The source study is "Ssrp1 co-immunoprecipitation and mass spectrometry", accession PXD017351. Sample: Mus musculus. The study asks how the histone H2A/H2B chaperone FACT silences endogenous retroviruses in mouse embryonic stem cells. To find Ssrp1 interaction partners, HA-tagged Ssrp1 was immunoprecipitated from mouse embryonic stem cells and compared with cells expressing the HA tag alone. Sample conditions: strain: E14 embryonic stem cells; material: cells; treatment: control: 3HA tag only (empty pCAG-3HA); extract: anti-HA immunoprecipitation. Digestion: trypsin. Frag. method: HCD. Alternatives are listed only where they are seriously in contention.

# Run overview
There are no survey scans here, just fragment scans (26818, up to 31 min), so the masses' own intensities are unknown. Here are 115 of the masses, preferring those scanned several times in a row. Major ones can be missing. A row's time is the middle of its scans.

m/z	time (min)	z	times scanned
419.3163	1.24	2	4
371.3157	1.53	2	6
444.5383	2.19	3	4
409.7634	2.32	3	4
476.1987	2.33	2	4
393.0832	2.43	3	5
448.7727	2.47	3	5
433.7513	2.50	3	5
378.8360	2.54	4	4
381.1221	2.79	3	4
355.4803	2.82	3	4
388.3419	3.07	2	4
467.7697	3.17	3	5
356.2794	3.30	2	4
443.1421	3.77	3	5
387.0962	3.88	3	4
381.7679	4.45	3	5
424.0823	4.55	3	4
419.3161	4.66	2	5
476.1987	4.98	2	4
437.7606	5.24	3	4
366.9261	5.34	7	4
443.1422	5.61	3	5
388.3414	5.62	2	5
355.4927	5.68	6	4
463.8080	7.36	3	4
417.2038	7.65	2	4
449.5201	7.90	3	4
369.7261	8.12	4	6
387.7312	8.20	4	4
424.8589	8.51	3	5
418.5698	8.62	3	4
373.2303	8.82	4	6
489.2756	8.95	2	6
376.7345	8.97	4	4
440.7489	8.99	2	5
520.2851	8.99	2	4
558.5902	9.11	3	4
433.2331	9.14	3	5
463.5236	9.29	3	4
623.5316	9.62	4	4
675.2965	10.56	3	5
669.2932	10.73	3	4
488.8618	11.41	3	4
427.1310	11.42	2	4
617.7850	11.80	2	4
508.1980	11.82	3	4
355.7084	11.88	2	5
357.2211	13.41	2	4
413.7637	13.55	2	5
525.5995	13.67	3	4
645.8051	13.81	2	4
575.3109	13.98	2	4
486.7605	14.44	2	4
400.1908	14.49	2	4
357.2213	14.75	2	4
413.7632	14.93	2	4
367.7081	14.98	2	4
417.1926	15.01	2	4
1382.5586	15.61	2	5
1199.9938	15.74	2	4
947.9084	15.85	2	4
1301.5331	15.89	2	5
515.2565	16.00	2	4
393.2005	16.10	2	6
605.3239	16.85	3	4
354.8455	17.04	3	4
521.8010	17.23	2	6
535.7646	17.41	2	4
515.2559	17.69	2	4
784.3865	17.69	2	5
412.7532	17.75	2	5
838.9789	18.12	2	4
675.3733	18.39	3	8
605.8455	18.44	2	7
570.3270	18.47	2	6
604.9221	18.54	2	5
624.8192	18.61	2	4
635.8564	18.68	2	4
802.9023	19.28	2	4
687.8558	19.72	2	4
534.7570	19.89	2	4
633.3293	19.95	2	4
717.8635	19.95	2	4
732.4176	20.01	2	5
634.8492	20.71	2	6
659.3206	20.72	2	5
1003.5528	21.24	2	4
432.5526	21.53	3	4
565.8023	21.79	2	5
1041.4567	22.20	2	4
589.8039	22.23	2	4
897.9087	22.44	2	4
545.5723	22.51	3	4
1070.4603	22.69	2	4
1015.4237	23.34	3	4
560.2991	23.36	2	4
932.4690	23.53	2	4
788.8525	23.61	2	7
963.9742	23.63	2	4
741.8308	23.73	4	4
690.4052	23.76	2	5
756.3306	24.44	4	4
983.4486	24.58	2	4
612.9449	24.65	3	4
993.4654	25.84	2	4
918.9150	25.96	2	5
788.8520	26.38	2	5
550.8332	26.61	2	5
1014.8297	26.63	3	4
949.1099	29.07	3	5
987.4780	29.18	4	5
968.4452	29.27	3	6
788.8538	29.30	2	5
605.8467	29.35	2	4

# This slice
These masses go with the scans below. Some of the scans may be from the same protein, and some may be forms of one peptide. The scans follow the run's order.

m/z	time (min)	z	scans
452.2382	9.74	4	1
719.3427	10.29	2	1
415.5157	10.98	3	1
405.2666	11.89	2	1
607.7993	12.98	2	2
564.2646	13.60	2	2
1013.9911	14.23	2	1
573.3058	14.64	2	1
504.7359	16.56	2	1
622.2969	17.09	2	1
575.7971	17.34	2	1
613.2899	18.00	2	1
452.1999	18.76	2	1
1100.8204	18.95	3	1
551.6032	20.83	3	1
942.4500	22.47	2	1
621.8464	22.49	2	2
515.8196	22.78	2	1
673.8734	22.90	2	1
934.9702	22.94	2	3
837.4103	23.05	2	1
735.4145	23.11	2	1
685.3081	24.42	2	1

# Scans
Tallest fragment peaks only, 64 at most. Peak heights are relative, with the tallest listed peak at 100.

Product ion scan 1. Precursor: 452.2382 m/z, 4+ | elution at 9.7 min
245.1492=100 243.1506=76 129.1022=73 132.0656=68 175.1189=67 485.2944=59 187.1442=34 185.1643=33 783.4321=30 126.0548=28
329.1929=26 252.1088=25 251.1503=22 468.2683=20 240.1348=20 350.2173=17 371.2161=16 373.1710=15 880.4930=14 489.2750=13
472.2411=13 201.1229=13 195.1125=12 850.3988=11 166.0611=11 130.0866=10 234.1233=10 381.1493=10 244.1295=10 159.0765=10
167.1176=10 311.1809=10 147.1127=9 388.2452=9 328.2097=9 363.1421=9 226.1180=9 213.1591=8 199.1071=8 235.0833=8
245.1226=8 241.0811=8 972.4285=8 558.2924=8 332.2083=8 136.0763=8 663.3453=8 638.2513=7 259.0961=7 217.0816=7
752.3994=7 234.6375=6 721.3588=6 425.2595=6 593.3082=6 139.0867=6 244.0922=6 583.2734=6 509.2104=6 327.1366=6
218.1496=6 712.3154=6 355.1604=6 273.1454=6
Match: VLHNEQEVEKDPGRR, near certain
From: DNA ligase 3 (Lig3, P97386)
Marked peaks: 175.1189 y1, 388.2452 y3, 130.0866 y3(3+), 485.2944 y4, 243.1506 y4(2+), 213.1591 b2, 350.2173 b3, 593.3082 b5, 721.3588 b6, 850.3988 b7, 371.2161 y3-NH3, 468.2683 y4-NH3, 234.6375 y4-NH3(2+), 332.2083 b3-H2O, 185.1643 a2, 311.1809 int PGR, 355.1604 int EKD-H2O, 363.1421 int HNE-H2O, 373.1710 int EKD, 381.1493 int HNE, 472.2411 int VEKD, 509.2104 int HNEQ

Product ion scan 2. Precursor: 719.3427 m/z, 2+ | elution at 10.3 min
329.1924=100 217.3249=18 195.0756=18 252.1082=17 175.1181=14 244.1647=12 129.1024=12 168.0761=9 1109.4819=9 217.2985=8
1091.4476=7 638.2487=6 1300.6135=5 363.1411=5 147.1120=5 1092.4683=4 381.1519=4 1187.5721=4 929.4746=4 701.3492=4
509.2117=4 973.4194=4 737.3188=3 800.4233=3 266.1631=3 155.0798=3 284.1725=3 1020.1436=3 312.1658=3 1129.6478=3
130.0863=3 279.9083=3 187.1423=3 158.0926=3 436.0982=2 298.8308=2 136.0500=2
Match: HNEQEVEKDPGR, near certain
From: DNA ligase 3 (Lig3, P97386)
Marked peaks: 175.1181 y1, 329.1924 y3, 701.3492 y6, 800.4233 y7, 929.4746 y8, 1300.6135 y11, 252.1082 b2, 381.1519 b3, 509.2117 b4, 638.2487 b5, 737.3188 b6, 1109.4819 b9, 158.0926 y1-NH3, 312.1658 y3-NH3, 363.1411 b3-H2O, 1092.4683 b9-NH3, 155.0798 int PG

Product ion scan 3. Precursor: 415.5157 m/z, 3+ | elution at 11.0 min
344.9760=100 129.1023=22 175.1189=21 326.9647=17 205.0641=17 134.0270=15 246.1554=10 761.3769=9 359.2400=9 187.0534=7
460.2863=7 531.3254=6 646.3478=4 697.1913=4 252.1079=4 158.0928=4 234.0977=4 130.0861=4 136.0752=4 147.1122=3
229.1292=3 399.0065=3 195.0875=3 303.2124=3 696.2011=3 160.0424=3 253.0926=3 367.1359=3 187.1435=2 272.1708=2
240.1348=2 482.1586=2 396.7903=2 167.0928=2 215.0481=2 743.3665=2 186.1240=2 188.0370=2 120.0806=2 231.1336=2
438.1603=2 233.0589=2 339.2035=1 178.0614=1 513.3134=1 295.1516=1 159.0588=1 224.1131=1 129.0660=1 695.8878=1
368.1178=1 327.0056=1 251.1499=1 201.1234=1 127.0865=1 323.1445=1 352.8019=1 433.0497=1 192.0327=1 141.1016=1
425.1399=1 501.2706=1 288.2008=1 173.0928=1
Match: C[+58.0055]AGGHDDATLAR, very likely
From: DNA ligase 3 (Lig3, P97386)
Marked peaks: 175.1189 y1, 246.1554 y2, 359.2400 y3, 460.2863 y4, 531.3254 y5, 646.3478 y6, 761.3769 y7, 233.0589 b2, 158.0928 y1-NH3, 229.1292 y2-NH3, 513.3134 y5-H2O, 743.3665 y7-H2O, 215.0481 b2-H2O, 696.2011 b7-H2O, 134.0270 a1, 205.0641 a2, 252.1079 int GGH, 323.1445 int AGGH, 367.1359 int GGHD, 368.1178 int HDD, 425.1399 int GHDD

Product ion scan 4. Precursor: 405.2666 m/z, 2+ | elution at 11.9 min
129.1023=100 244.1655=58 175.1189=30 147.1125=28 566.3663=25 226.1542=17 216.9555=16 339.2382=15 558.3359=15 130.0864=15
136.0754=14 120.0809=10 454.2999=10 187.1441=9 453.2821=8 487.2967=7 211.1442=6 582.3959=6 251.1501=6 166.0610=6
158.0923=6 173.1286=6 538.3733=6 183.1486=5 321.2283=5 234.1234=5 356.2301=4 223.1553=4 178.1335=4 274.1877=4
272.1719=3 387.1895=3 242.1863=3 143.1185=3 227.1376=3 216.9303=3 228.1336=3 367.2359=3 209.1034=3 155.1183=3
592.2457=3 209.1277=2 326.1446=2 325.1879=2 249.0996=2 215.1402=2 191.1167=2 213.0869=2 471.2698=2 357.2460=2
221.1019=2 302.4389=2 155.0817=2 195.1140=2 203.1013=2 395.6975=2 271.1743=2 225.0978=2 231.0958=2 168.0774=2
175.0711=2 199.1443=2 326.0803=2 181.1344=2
Match: GGIKPIPK, very likely
From: DNA ligase 3 (Lig3, P97386)
Marked peaks: 147.1125 y1, 244.1655 y2, 357.2460 y3, 454.2999 y4, 582.3959 y5, 228.1336 b3, 356.2301 b4, 453.2821 b5, 566.3663 b6, 129.1023 y1-H2O, 130.0864 y1-NH3, 226.1542 y2-H2O, 227.1376 y2-NH3, 339.2382 y3-H2O, 538.3733 a6

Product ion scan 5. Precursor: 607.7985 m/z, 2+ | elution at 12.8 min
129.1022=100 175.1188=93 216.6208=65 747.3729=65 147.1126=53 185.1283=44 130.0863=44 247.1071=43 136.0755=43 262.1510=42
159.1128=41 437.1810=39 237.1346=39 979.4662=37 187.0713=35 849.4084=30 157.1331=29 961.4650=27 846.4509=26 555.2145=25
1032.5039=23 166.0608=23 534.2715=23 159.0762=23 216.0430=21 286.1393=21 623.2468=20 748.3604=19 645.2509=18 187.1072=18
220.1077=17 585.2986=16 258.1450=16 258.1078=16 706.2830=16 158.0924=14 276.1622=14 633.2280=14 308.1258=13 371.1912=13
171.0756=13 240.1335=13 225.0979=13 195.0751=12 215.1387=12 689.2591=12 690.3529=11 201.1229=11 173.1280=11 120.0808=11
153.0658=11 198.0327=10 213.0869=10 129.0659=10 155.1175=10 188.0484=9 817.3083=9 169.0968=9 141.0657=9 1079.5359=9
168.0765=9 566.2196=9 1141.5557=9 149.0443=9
Match: SVIDHQGAVC[+58.0055]K, very likely
From: DNA polymerase delta catalytic subunit (Pold1, P52431)
Marked peaks: 147.1126 y1, 308.1258 y2, 187.1072 b2, 129.1022 y1-H2O, 130.0863 y1-NH3, 169.0968 b2-H2O, 534.2715 b5-H2O, 159.1128 a2

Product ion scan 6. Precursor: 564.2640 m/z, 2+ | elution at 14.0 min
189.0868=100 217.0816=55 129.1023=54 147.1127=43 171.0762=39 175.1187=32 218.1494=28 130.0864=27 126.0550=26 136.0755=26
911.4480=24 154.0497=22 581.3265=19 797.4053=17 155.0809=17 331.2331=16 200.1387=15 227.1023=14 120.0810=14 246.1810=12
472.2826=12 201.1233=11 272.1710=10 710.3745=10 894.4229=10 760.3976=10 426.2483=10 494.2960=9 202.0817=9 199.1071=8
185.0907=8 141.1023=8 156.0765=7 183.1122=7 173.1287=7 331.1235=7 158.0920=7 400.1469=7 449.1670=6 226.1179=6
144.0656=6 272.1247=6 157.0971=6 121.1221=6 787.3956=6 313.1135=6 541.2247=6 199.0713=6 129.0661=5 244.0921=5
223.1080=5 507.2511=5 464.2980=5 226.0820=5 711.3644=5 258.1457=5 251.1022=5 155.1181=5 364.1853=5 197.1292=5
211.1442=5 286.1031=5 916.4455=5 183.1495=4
Match: SENSESYLAK, near certain
From: Serine/threonine-protein kinase Nek2 (Nek2, O35942)
Marked peaks: 147.1127 y1, 218.1494 y2, 331.2331 y3, 494.2960 y4, 581.3265 y5, 710.3745 y6, 797.4053 y7, 911.4480 y8, 217.0816 b2, 331.1235 b3, 129.1023 y1-H2O, 130.0864 y1-NH3, 200.1387 y2-H2O, 201.1233 y2-NH3, 894.4229 y8-NH3, 199.0713 b2-H2O, 313.1135 b3-H2O, 400.1469 b4-H2O, 189.0868 a2, 202.0817 int NS, 223.1080 int SY-CO, 226.0820 int EN-H2O, 244.0921 int EN, 251.1022 int SY, 364.1853 int SYL, 136.0755 Y immonium

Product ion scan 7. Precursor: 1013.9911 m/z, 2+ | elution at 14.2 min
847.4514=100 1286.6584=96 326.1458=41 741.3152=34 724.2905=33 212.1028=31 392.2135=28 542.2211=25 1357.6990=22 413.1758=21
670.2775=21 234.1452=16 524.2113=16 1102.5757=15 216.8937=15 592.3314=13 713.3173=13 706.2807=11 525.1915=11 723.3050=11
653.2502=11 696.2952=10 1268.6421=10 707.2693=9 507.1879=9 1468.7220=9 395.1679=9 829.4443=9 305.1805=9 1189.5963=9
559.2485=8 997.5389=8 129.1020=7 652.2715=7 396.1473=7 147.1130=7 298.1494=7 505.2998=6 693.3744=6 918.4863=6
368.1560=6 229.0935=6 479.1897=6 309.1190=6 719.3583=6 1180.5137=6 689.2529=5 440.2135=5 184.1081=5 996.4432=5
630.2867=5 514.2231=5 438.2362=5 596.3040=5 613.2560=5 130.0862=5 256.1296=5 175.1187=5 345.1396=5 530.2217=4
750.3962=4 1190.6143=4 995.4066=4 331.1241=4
Match: PNNSEQAPSSPAPGTSLSASK, near certain
From: DNA ligase 3 (Lig3, P97386)
Marked peaks: 147.1130 y1, 234.1452 y2, 305.1805 y3, 392.2135 y4, 505.2998 y5, 592.3314 y6, 693.3744 y7, 750.3962 y8, 847.4514 y9, 918.4863 y10, 1102.5757 y12, 1189.5963 y13, 1286.6584 y14, 1357.6990 y15, 212.1028 b2, 326.1458 b3, 413.1758 b4, 542.2211 b5, 670.2775 b6, 741.3152 b7, 1180.5137 b12, 129.1020 y1-H2O, 130.0862 y1-NH3, 829.4443 y9-H2O, 997.5389 y11-H2O, 1268.6421 y14-H2O, 1468.7220 y16-NH3, 309.1190 b3-NH3, 395.1679 b4-H2O, 396.1473 b4-NH3, 524.2113 b5-H2O, 525.1915 b5-NH3, 652.2715 b6-H2O, 653.2502 b6-NH3, 723.3050 b7-H2O, 724.2905 b7-NH3, 995.4066 b10-NH3, 184.1081 a2, 298.1494 a3, 514.2231 a5, 713.3173 a7, 229.0935 int NN, 256.1296 int APS, 331.1241 int NSE, 345.1396 int SEQ, 440.2135 int PSSPA

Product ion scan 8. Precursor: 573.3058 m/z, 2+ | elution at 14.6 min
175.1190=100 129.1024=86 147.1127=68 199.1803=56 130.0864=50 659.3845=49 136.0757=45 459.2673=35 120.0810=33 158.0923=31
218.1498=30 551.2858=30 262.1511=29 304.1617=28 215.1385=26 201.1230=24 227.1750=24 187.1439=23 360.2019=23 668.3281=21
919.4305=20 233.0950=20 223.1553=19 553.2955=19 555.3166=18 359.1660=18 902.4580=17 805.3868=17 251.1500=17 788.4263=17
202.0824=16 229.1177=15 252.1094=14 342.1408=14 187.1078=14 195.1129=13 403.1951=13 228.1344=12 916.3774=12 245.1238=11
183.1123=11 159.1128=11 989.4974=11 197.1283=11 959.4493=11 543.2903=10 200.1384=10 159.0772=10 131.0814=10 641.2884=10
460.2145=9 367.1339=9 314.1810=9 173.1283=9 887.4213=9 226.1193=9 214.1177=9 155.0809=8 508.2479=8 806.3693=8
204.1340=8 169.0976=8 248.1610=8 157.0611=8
Match: ILNHDTSFAK, very likely
From: Serine/threonine-protein kinase Nek2 (Nek2, O35942)
Marked peaks: 147.1127 y1, 218.1498 y2, 553.2955 y5, 668.3281 y6, 805.3868 y7, 403.1951 y7(2+), 919.4305 y8, 460.2145 y8(2+), 227.1750 b2, 129.1024 y1-H2O, 130.0864 y1-NH3, 200.1384 y2-H2O, 201.1230 y2-NH3, 508.2479 y9-NH3(2+), 199.1803 a2, 367.1339 int NHD, 120.0810 F immonium
Probable co-eluting peptide: ASSNESLVANR (2+), giving 159.0772 b2, 175.1190 y1, 360.2019 y3, 459.2673 y4, 659.3845 y6, 788.4263 y7, 989.4974 y9

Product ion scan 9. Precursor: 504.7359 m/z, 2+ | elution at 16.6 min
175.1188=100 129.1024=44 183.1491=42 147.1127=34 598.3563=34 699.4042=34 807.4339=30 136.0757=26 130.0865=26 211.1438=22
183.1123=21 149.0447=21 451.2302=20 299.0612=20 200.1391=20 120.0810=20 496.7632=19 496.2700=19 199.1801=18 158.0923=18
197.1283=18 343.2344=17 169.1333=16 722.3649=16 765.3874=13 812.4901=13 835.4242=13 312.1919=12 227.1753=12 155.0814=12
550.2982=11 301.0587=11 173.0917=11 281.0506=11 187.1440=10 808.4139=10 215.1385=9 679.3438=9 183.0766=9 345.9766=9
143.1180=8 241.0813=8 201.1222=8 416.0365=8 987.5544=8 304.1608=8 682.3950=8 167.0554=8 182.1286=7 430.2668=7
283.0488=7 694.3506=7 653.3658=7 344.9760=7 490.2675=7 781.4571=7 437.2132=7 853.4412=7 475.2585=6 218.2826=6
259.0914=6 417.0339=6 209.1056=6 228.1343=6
Match: EAEEVFER, near certain
From: Telomeric repeat-binding factor 1 (Terf1, P70371)
Marked peaks: 175.1188 y1, 304.1608 y2, 451.2302 y3, 550.2982 y4, 679.3438 y5, 158.0923 y1-NH3, 183.0766 b2-H2O, 173.0917 a2, 120.0810 F immonium
Probable co-eluting peptide: VPITPASPVK (2+), giving 147.1127 y1, 197.1283 b2, 343.2344 y3, 430.2668 y4, 598.3563 y6, 699.4042 y7, 812.4901 y8

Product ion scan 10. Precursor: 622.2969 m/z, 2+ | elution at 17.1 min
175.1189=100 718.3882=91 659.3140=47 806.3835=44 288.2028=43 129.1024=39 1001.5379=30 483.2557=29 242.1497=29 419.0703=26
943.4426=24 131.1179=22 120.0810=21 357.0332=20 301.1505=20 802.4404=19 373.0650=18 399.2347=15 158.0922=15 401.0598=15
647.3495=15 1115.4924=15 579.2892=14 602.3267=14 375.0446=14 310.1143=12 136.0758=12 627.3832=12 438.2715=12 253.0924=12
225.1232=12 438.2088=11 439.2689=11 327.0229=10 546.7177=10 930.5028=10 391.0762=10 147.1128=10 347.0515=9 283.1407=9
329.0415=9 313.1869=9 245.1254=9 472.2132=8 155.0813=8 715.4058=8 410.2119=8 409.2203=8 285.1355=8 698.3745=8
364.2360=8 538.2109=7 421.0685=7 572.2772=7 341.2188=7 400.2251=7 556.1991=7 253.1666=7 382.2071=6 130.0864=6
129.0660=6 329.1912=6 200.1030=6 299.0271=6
Match: KGDHFSYFSR, near certain
From: DNA ligase 3 (Lig3, P97386)
Marked peaks: 175.1189 y1, 409.2203 y3, 572.2772 y4, 659.3140 y5, 806.3835 y6, 943.4426 y7, 1115.4924 y9, 301.1505 b3, 438.2088 b4, 158.0922 y1-NH3, 245.1254 y2-NH3, 283.1407 b3-H2O, 410.2119 a4, 310.1143 int GDH, 120.0810 F immonium, 136.0758 Y immonium

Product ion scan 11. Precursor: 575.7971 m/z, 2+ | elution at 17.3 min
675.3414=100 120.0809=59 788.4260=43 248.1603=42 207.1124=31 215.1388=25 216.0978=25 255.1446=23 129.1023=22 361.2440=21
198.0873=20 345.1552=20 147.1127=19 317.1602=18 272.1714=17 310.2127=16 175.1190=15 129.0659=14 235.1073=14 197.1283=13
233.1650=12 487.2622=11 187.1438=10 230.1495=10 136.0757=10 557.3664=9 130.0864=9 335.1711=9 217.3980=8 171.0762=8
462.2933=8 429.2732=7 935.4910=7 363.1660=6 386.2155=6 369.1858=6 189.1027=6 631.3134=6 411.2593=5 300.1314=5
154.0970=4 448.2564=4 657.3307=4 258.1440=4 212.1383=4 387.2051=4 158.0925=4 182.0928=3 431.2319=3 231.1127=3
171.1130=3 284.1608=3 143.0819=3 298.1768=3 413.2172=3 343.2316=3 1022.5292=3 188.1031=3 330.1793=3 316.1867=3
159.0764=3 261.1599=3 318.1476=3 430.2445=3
Match: GASFITSTNPR, near certain
From: DNA ligase 3 (Lig3, P97386)
Marked peaks: 175.1190 y1, 272.1714 y2, 386.2155 y3, 487.2622 y4, 675.3414 y6, 788.4260 y7, 935.4910 y8, 1022.5292 y9, 129.0659 b2, 216.0978 b3, 363.1660 b4, 158.0925 y1-NH3, 255.1446 y2-NH3, 369.1858 y3-NH3, 657.3307 y6-H2O, 198.0873 b3-H2O, 345.1552 b4-H2O, 188.1031 a3, 335.1711 a4, 159.0764 int AS, 187.1438 int IT-CO, 197.1283 int IT-H2O, 207.1124 int SF-CO, 215.1388 int IT, 233.1650 int FI-CO, 235.1073 int SF, 261.1599 int FI, 120.0809 F immonium

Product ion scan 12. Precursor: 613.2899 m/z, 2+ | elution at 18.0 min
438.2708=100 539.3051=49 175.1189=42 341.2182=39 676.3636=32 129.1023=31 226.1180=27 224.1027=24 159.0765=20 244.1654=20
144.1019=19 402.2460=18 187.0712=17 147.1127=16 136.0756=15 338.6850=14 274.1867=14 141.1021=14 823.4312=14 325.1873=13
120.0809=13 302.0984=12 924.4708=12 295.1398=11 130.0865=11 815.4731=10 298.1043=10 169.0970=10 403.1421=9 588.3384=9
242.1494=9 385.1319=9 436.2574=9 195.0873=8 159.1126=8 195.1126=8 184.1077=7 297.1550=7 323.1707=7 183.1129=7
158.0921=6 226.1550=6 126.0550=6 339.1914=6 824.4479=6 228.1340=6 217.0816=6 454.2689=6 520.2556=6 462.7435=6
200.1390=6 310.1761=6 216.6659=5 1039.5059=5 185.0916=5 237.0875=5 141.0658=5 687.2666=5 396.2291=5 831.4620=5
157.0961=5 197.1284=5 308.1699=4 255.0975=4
Match: DADTFHHQVR, near certain
From: Emerin (Emd, O08579)
Marked peaks: 175.1189 y1, 274.1867 y2, 402.2460 y3, 539.3051 y4, 676.3636 y5, 338.6850 y5(2+), 823.4312 y6, 924.4708 y7, 462.7435 y7(2+), 1039.5059 y8, 520.2556 y8(2+), 187.0712 b2, 302.0984 b3, 403.1421 b4, 687.2666 b6, 158.0921 y1-NH3, 385.1319 b4-H2O, 159.0765 a2, 120.0809 F immonium

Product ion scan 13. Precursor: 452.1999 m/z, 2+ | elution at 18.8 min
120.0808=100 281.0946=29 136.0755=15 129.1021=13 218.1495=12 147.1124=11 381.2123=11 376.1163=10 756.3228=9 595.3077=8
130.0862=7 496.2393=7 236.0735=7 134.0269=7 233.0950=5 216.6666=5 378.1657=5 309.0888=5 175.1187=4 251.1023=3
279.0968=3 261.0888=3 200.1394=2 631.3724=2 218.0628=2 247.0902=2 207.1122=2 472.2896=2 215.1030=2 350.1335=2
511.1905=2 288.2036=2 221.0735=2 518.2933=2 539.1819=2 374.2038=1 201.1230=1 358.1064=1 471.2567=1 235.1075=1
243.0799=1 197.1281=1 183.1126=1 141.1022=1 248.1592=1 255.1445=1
Match: FC[+58.0055]VDYAK, very likely
From: DNA ligase 3 (Lig3, P97386)
Marked peaks: 147.1124 y1, 218.1495 y2, 381.2123 y3, 496.2393 y4, 595.3077 y5, 756.3228 y6, 309.0888 b2, 129.1021 y1-H2O, 130.0862 y1-NH3, 200.1394 y2-H2O, 201.1230 y2-NH3, 281.0946 a2, 207.1122 int YA-CO, 215.1030 int VD, 233.0950 int C[+58.0055]V-CO, 235.1075 int YA, 251.1023 int DY-CO, 261.0888 int C[+58.0055]V, 279.0968 int DY, 350.1335 int DYA, 376.1163 int C[+58.0055]VD, 378.1657 int VDY, 539.1819 int C[+58.0055]VDY, 120.0808 F immonium, 136.0755 Y immonium

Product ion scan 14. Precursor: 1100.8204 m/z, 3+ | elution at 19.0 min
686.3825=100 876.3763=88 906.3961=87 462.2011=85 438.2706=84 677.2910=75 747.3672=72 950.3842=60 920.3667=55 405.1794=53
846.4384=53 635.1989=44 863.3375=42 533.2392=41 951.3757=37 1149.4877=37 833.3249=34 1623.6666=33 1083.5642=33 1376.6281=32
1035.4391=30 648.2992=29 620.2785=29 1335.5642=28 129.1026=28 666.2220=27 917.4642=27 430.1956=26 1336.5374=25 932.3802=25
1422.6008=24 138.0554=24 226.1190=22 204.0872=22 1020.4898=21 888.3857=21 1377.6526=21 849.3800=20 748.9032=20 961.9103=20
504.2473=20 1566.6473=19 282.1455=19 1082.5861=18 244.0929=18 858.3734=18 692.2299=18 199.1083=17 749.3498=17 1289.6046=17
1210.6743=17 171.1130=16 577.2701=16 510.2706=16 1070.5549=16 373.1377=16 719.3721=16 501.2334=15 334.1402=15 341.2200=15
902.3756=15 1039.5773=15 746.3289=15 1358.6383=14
Match: DKADFAVVAGDEASPTTGGSSGENEGTAGSAGPC[+58.0055]K with an M+2 precursor, very likely
From: DNA ligase 3 (Lig3, P97386)
Marked peaks: 405.1794 y3, 462.2011 y4, 533.2392 y5, 620.2785 y6, 677.2910 y7, 849.3800 y9, 906.3961 y10, 1035.4391 y11, 1149.4877 y12, 1335.5642 y14, 1422.6008 y15, 1566.6473 y17, 1623.6666 y18, 961.9103 y21(2+), 430.1956 b4, 577.2701 b5, 648.2992 b6, 747.3672 b7, 846.4384 b8, 917.4642 b9, 1289.6046 b13, 1376.6281 b14, 129.1026 y1-H2O, 888.3857 y10-H2O, 226.1190 b2-H2O, 1358.6383 b14-H2O, 719.3721 a7, 171.1130 int AV, 199.1083 int PT, 244.0929 int EN, 334.1402 int ADF, 341.2200 int AVVA, 373.1377 int ENE, 501.2334 int PTTGGS

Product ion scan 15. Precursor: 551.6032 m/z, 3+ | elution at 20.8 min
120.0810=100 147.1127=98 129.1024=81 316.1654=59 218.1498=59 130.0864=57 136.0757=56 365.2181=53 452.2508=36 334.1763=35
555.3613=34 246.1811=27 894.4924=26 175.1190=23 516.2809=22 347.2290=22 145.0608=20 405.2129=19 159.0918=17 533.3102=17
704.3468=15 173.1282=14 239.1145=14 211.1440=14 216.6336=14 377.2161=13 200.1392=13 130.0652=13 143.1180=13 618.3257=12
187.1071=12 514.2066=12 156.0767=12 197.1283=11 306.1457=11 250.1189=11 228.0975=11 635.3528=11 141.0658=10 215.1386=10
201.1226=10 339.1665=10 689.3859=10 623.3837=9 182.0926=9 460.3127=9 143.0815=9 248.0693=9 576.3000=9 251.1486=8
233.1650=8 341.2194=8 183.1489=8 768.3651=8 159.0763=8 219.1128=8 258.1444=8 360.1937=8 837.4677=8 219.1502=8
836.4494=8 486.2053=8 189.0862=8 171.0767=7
Match: GSTGDGFHGDVYLTVK, near certain
From: a variant or close relative of DNA ligase 3 (Lig3, P97386)
Marked peaks: 147.1127 y1, 246.1811 y2, 347.2290 y3, 460.3127 y4, 837.4677 y7, 894.4924 y8, 516.2809 y9(2+), 618.3257 y11(2+), 704.3468 y13(2+), 145.0608 b2, 129.1024 y1-H2O, 130.0864 y1-NH3, 228.0975 b3-H2O, 120.0810 F immonium, 136.0757 Y immonium

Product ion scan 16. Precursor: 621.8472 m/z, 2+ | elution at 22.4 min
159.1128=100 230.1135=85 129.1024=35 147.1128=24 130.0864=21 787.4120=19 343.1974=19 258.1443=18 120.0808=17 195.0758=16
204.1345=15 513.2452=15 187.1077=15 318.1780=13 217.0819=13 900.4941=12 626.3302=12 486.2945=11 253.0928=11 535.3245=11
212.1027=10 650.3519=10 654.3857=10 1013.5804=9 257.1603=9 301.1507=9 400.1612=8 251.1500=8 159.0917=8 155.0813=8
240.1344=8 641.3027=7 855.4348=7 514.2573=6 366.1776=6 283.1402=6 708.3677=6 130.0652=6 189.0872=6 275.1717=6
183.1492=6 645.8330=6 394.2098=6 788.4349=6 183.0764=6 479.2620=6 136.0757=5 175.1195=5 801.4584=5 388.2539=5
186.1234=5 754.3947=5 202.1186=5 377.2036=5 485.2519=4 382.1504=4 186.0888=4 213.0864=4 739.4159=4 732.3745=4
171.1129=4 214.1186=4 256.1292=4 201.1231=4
Match: TQIIHDFLQK, near certain
From: DNA ligase 3 (Lig3, P97386)
Marked peaks: 147.1128 y1, 275.1717 y2, 388.2539 y3, 535.3245 y4, 650.3519 y5, 787.4120 y6, 394.2098 y6(2+), 900.4941 y7, 1013.5804 y8, 230.1135 b2, 343.1974 b3, 708.3677 b6, 855.4348 b7, 129.1024 y1-H2O, 130.0864 y1-NH3, 257.1603 y2-H2O, 258.1443 y2-NH3, 212.1027 b2-H2O, 213.0864 b2-NH3, 202.1186 a2, 366.1776 int IHD, 400.1612 int HDF, 479.2620 int IIHD, 513.2452 int IHDF, 120.0808 F immonium

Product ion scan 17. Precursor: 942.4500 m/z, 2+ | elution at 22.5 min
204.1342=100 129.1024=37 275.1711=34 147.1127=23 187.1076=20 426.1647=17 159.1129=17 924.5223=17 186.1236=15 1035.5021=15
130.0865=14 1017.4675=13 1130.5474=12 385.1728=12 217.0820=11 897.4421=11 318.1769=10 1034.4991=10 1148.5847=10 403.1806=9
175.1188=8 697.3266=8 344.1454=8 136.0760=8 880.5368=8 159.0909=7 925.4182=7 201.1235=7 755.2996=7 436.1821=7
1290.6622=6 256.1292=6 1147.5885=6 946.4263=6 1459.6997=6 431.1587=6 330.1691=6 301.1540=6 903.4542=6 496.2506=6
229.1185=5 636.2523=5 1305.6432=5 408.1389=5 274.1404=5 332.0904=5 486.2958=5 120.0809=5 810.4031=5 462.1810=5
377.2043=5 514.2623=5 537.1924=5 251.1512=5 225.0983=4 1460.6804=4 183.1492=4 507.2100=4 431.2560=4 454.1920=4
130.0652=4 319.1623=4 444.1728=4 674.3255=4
Match: VEDYEVLHSIGTGSYGR with an M+2 precursor, very likely
From: Serine/threonine-protein kinase Nek2 (Nek2, O35942)
Marked peaks: 175.1188 y1, 697.3266 y7, 810.4031 y8, 897.4421 y9, 1034.4991 y10, 1147.5885 y11, 229.1185 b2, 344.1454 b3, 507.2100 b4, 636.2523 b5, 1017.4675 y10-NH3, 201.1235 a2, 136.0760 Y immonium, 1035.5021 y10+i, 1148.5847 y11+i

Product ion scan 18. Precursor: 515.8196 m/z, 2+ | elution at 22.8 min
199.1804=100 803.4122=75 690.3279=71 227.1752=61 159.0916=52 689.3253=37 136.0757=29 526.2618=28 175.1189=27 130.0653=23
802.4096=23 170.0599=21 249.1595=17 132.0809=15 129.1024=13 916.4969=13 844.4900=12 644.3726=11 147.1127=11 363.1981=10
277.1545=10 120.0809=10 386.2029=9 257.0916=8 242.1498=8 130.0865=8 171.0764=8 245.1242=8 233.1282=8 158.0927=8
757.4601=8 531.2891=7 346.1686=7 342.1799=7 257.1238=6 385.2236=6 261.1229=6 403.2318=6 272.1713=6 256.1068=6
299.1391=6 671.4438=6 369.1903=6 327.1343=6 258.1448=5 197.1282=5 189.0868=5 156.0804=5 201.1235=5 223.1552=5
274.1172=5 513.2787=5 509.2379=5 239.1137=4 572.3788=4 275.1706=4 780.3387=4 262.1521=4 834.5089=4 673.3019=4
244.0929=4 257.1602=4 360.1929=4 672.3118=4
Match: VPYVIIGAAK, very likely
From: DNA polymerase delta catalytic subunit (Pold1, P52431)
Marked peaks: 147.1127 y1, 572.3788 y6, 671.4438 y7, 834.5089 y8, 197.1282 b2, 360.1929 b3, 129.1024 y1-H2O, 130.0865 y1-NH3, 201.1235 y2-NH3, 342.1799 b3-H2O, 136.0757 Y immonium

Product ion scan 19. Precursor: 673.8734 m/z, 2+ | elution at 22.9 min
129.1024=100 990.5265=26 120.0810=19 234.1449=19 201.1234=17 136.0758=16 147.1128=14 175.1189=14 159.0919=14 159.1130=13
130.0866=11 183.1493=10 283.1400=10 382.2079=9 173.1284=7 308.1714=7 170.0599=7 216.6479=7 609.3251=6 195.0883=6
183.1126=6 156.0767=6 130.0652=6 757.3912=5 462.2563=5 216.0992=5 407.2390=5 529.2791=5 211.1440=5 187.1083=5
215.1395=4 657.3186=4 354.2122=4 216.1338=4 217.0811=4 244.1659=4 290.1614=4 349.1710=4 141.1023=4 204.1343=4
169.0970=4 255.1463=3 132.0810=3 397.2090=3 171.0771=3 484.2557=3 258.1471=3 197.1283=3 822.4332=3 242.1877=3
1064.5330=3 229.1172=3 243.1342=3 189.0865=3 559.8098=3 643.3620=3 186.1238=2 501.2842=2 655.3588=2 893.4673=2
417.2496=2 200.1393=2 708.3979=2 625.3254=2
Match: DLKPANVFLDSK, near certain
From: Serine/threonine-protein kinase Nek2 (Nek2, O35942)
Marked peaks: 147.1128 y1, 234.1449 y2, 349.1710 y3, 462.2563 y4, 609.3251 y5, 708.3979 y6, 822.4332 y7, 893.4673 y8, 990.5265 y9, 559.8098 y10(2+), 229.1172 b2, 129.1024 y1-H2O, 130.0866 y1-NH3, 216.1338 y2-H2O, 201.1234 a2, 283.1400 int PAN, 382.2079 int PANV, 529.2791 int PANVF, 120.0810 F immonium

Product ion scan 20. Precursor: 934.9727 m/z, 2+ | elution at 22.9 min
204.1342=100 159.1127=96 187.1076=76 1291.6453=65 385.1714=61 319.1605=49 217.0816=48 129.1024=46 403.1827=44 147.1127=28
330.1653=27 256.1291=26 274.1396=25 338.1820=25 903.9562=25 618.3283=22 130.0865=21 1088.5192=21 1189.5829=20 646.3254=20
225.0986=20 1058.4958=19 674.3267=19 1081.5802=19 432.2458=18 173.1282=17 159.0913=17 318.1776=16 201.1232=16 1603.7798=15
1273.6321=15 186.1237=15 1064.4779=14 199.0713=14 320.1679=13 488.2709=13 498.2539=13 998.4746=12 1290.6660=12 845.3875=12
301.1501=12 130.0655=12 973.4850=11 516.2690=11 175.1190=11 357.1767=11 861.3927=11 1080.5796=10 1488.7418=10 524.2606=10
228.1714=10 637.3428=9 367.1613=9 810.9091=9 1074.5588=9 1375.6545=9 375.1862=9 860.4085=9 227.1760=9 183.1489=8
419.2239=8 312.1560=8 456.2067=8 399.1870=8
Match: ISHWLLQQGSDLSEQK, very likely
From: Homeobox-containing protein 1 (Hmbox1, Q8BJA3)
Marked peaks: 147.1127 y1, 201.1232 b2, 338.1820 b3, 524.2606 b4, 637.3428 b5, 129.1024 y1-H2O, 130.0865 y1-NH3, 320.1679 b3-H2O, 173.1282 a2, 159.0913 W immonium

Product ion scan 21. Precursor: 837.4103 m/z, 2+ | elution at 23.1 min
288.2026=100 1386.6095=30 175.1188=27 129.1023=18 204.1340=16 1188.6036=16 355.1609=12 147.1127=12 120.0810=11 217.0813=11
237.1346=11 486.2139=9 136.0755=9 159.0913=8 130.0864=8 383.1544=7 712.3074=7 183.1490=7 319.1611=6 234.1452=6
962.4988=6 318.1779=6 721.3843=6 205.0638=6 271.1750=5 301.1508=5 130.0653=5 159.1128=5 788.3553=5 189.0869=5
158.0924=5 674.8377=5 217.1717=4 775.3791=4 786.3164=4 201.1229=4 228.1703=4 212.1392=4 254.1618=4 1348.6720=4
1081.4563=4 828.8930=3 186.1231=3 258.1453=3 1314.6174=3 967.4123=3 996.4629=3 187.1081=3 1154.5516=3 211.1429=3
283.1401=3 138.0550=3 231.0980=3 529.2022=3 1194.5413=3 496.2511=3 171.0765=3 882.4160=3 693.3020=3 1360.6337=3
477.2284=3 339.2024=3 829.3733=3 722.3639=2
Match: AC[+58.0055]PRPEGLNFQDLR, very likely
From: Replication protein A 32 kDa subunit (Rpa2, Q62193)
Marked peaks: 175.1188 y1, 288.2026 y2, 962.4988 y8, 1188.6036 y10, 721.3843 y12(2+), 486.2139 b4, 712.3074 b6, 882.4160 b8, 996.4629 b9, 1386.6095 b12, 158.0924 y1-NH3, 271.1750 y2-NH3, 775.3791 y6-NH3, 205.0638 a2, 828.8930 prec-NH3(2+), 254.1618 int PR, 120.0810 F immonium

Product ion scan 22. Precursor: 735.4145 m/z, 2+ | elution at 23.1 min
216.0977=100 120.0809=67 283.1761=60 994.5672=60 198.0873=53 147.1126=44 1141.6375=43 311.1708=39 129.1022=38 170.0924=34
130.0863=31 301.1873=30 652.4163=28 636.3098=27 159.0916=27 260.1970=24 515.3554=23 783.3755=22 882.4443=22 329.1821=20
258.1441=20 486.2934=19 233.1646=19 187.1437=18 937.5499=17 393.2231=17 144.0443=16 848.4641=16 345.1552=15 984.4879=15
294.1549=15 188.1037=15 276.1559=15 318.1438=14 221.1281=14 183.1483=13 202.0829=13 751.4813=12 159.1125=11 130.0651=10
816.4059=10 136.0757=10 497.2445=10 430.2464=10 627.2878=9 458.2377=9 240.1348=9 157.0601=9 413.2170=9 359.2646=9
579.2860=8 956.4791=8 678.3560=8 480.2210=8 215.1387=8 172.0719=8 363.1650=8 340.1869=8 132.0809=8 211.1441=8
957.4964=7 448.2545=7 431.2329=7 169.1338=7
Match: none found

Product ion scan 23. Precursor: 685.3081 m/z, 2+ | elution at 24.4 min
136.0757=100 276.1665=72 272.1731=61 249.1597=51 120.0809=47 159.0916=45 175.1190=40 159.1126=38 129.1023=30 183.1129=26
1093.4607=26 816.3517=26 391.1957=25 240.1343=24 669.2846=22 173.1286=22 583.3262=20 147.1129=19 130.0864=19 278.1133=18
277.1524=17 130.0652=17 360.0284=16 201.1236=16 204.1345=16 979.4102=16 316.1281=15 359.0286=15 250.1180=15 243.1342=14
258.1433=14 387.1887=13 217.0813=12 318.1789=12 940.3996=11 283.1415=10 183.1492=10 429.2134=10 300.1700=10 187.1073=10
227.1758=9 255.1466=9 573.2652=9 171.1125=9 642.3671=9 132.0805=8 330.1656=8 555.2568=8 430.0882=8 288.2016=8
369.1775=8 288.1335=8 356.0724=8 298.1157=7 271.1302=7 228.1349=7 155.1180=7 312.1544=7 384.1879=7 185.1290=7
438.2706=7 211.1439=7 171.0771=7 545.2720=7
Match: LYNYFYDDTR, near certain
From: Aurora kinase C (Aurkc, O88445)
Marked peaks: 175.1190 y1, 276.1665 y2, 669.2846 y5, 816.3517 y6, 1093.4607 y8, 277.1524 b2, 391.1957 b3, 979.4102 b7, 249.1597 a2, 120.0809 F immonium, 136.0757 Y immonium

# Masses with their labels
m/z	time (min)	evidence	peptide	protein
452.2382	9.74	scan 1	VLHNEQEVEKDPGRR	Lig3
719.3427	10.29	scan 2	HNEQEVEKDPGR	Lig3
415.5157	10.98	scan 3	C[+58.0055]AGGHDDATLAR	Lig3
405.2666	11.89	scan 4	GGIKPIPK	Lig3
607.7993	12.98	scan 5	SVIDHQGAVC[+58.0055]K	Pold1
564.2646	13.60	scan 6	SENSESYLAK	Nek2
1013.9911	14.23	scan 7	PNNSEQAPSSPAPGTSLSASK	Lig3
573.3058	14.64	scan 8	ILNHDTSFAK	Nek2
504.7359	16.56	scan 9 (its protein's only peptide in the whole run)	EAEEVFER	Terf1 (rests on one peptide)
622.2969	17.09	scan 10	KGDHFSYFSR	Lig3
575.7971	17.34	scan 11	GASFITSTNPR	Lig3
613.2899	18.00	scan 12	DADTFHHQVR	Emd
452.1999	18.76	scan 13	FC[+58.0055]VDYAK	Lig3
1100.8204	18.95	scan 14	DKADFAVVAGDEASPTTGGSSGENEGTAGSAGPC[+58.0055]K with an M+2 precursor	Lig3
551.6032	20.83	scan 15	GSTGDGFHGDVYLTVK	a variant or close relative of Lig3
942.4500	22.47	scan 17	VEDYEVLHSIGTGSYGR with an M+2 precursor	Nek2
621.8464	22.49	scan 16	TQIIHDFLQK	Lig3
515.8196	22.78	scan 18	VPYVIIGAAK	Pold1
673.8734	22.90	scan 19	DLKPANVFLDSK	Nek2
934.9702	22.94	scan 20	ISHWLLQQGSDLSEQK	Hmbox1
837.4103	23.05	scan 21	AC[+58.0055]PRPEGLNFQDLR	Rpa2
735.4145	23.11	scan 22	unassigned	-
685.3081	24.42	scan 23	LYNYFYDDTR	Aurkc

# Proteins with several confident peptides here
- Scans 1, 2, 3, 4, 7, 10, 11, 13, 14, 15 and 16: 11 peptides of DNA ligase 3 (Lig3, P97386) or of its close relatives.
- Scans 5 and 18: 2 peptides of DNA polymerase delta catalytic subunit (Pold1, P52431). These scans cover residues 920-929 and 1015-1025 of its 1105 residues.
- Scans 6, 8, 17 and 19: 4 peptides of Serine/threonine-protein kinase Nek2 (Nek2, O35942). These scans cover residues 5-21, 141-152, 165-174 and 396-405 of its 443 residues.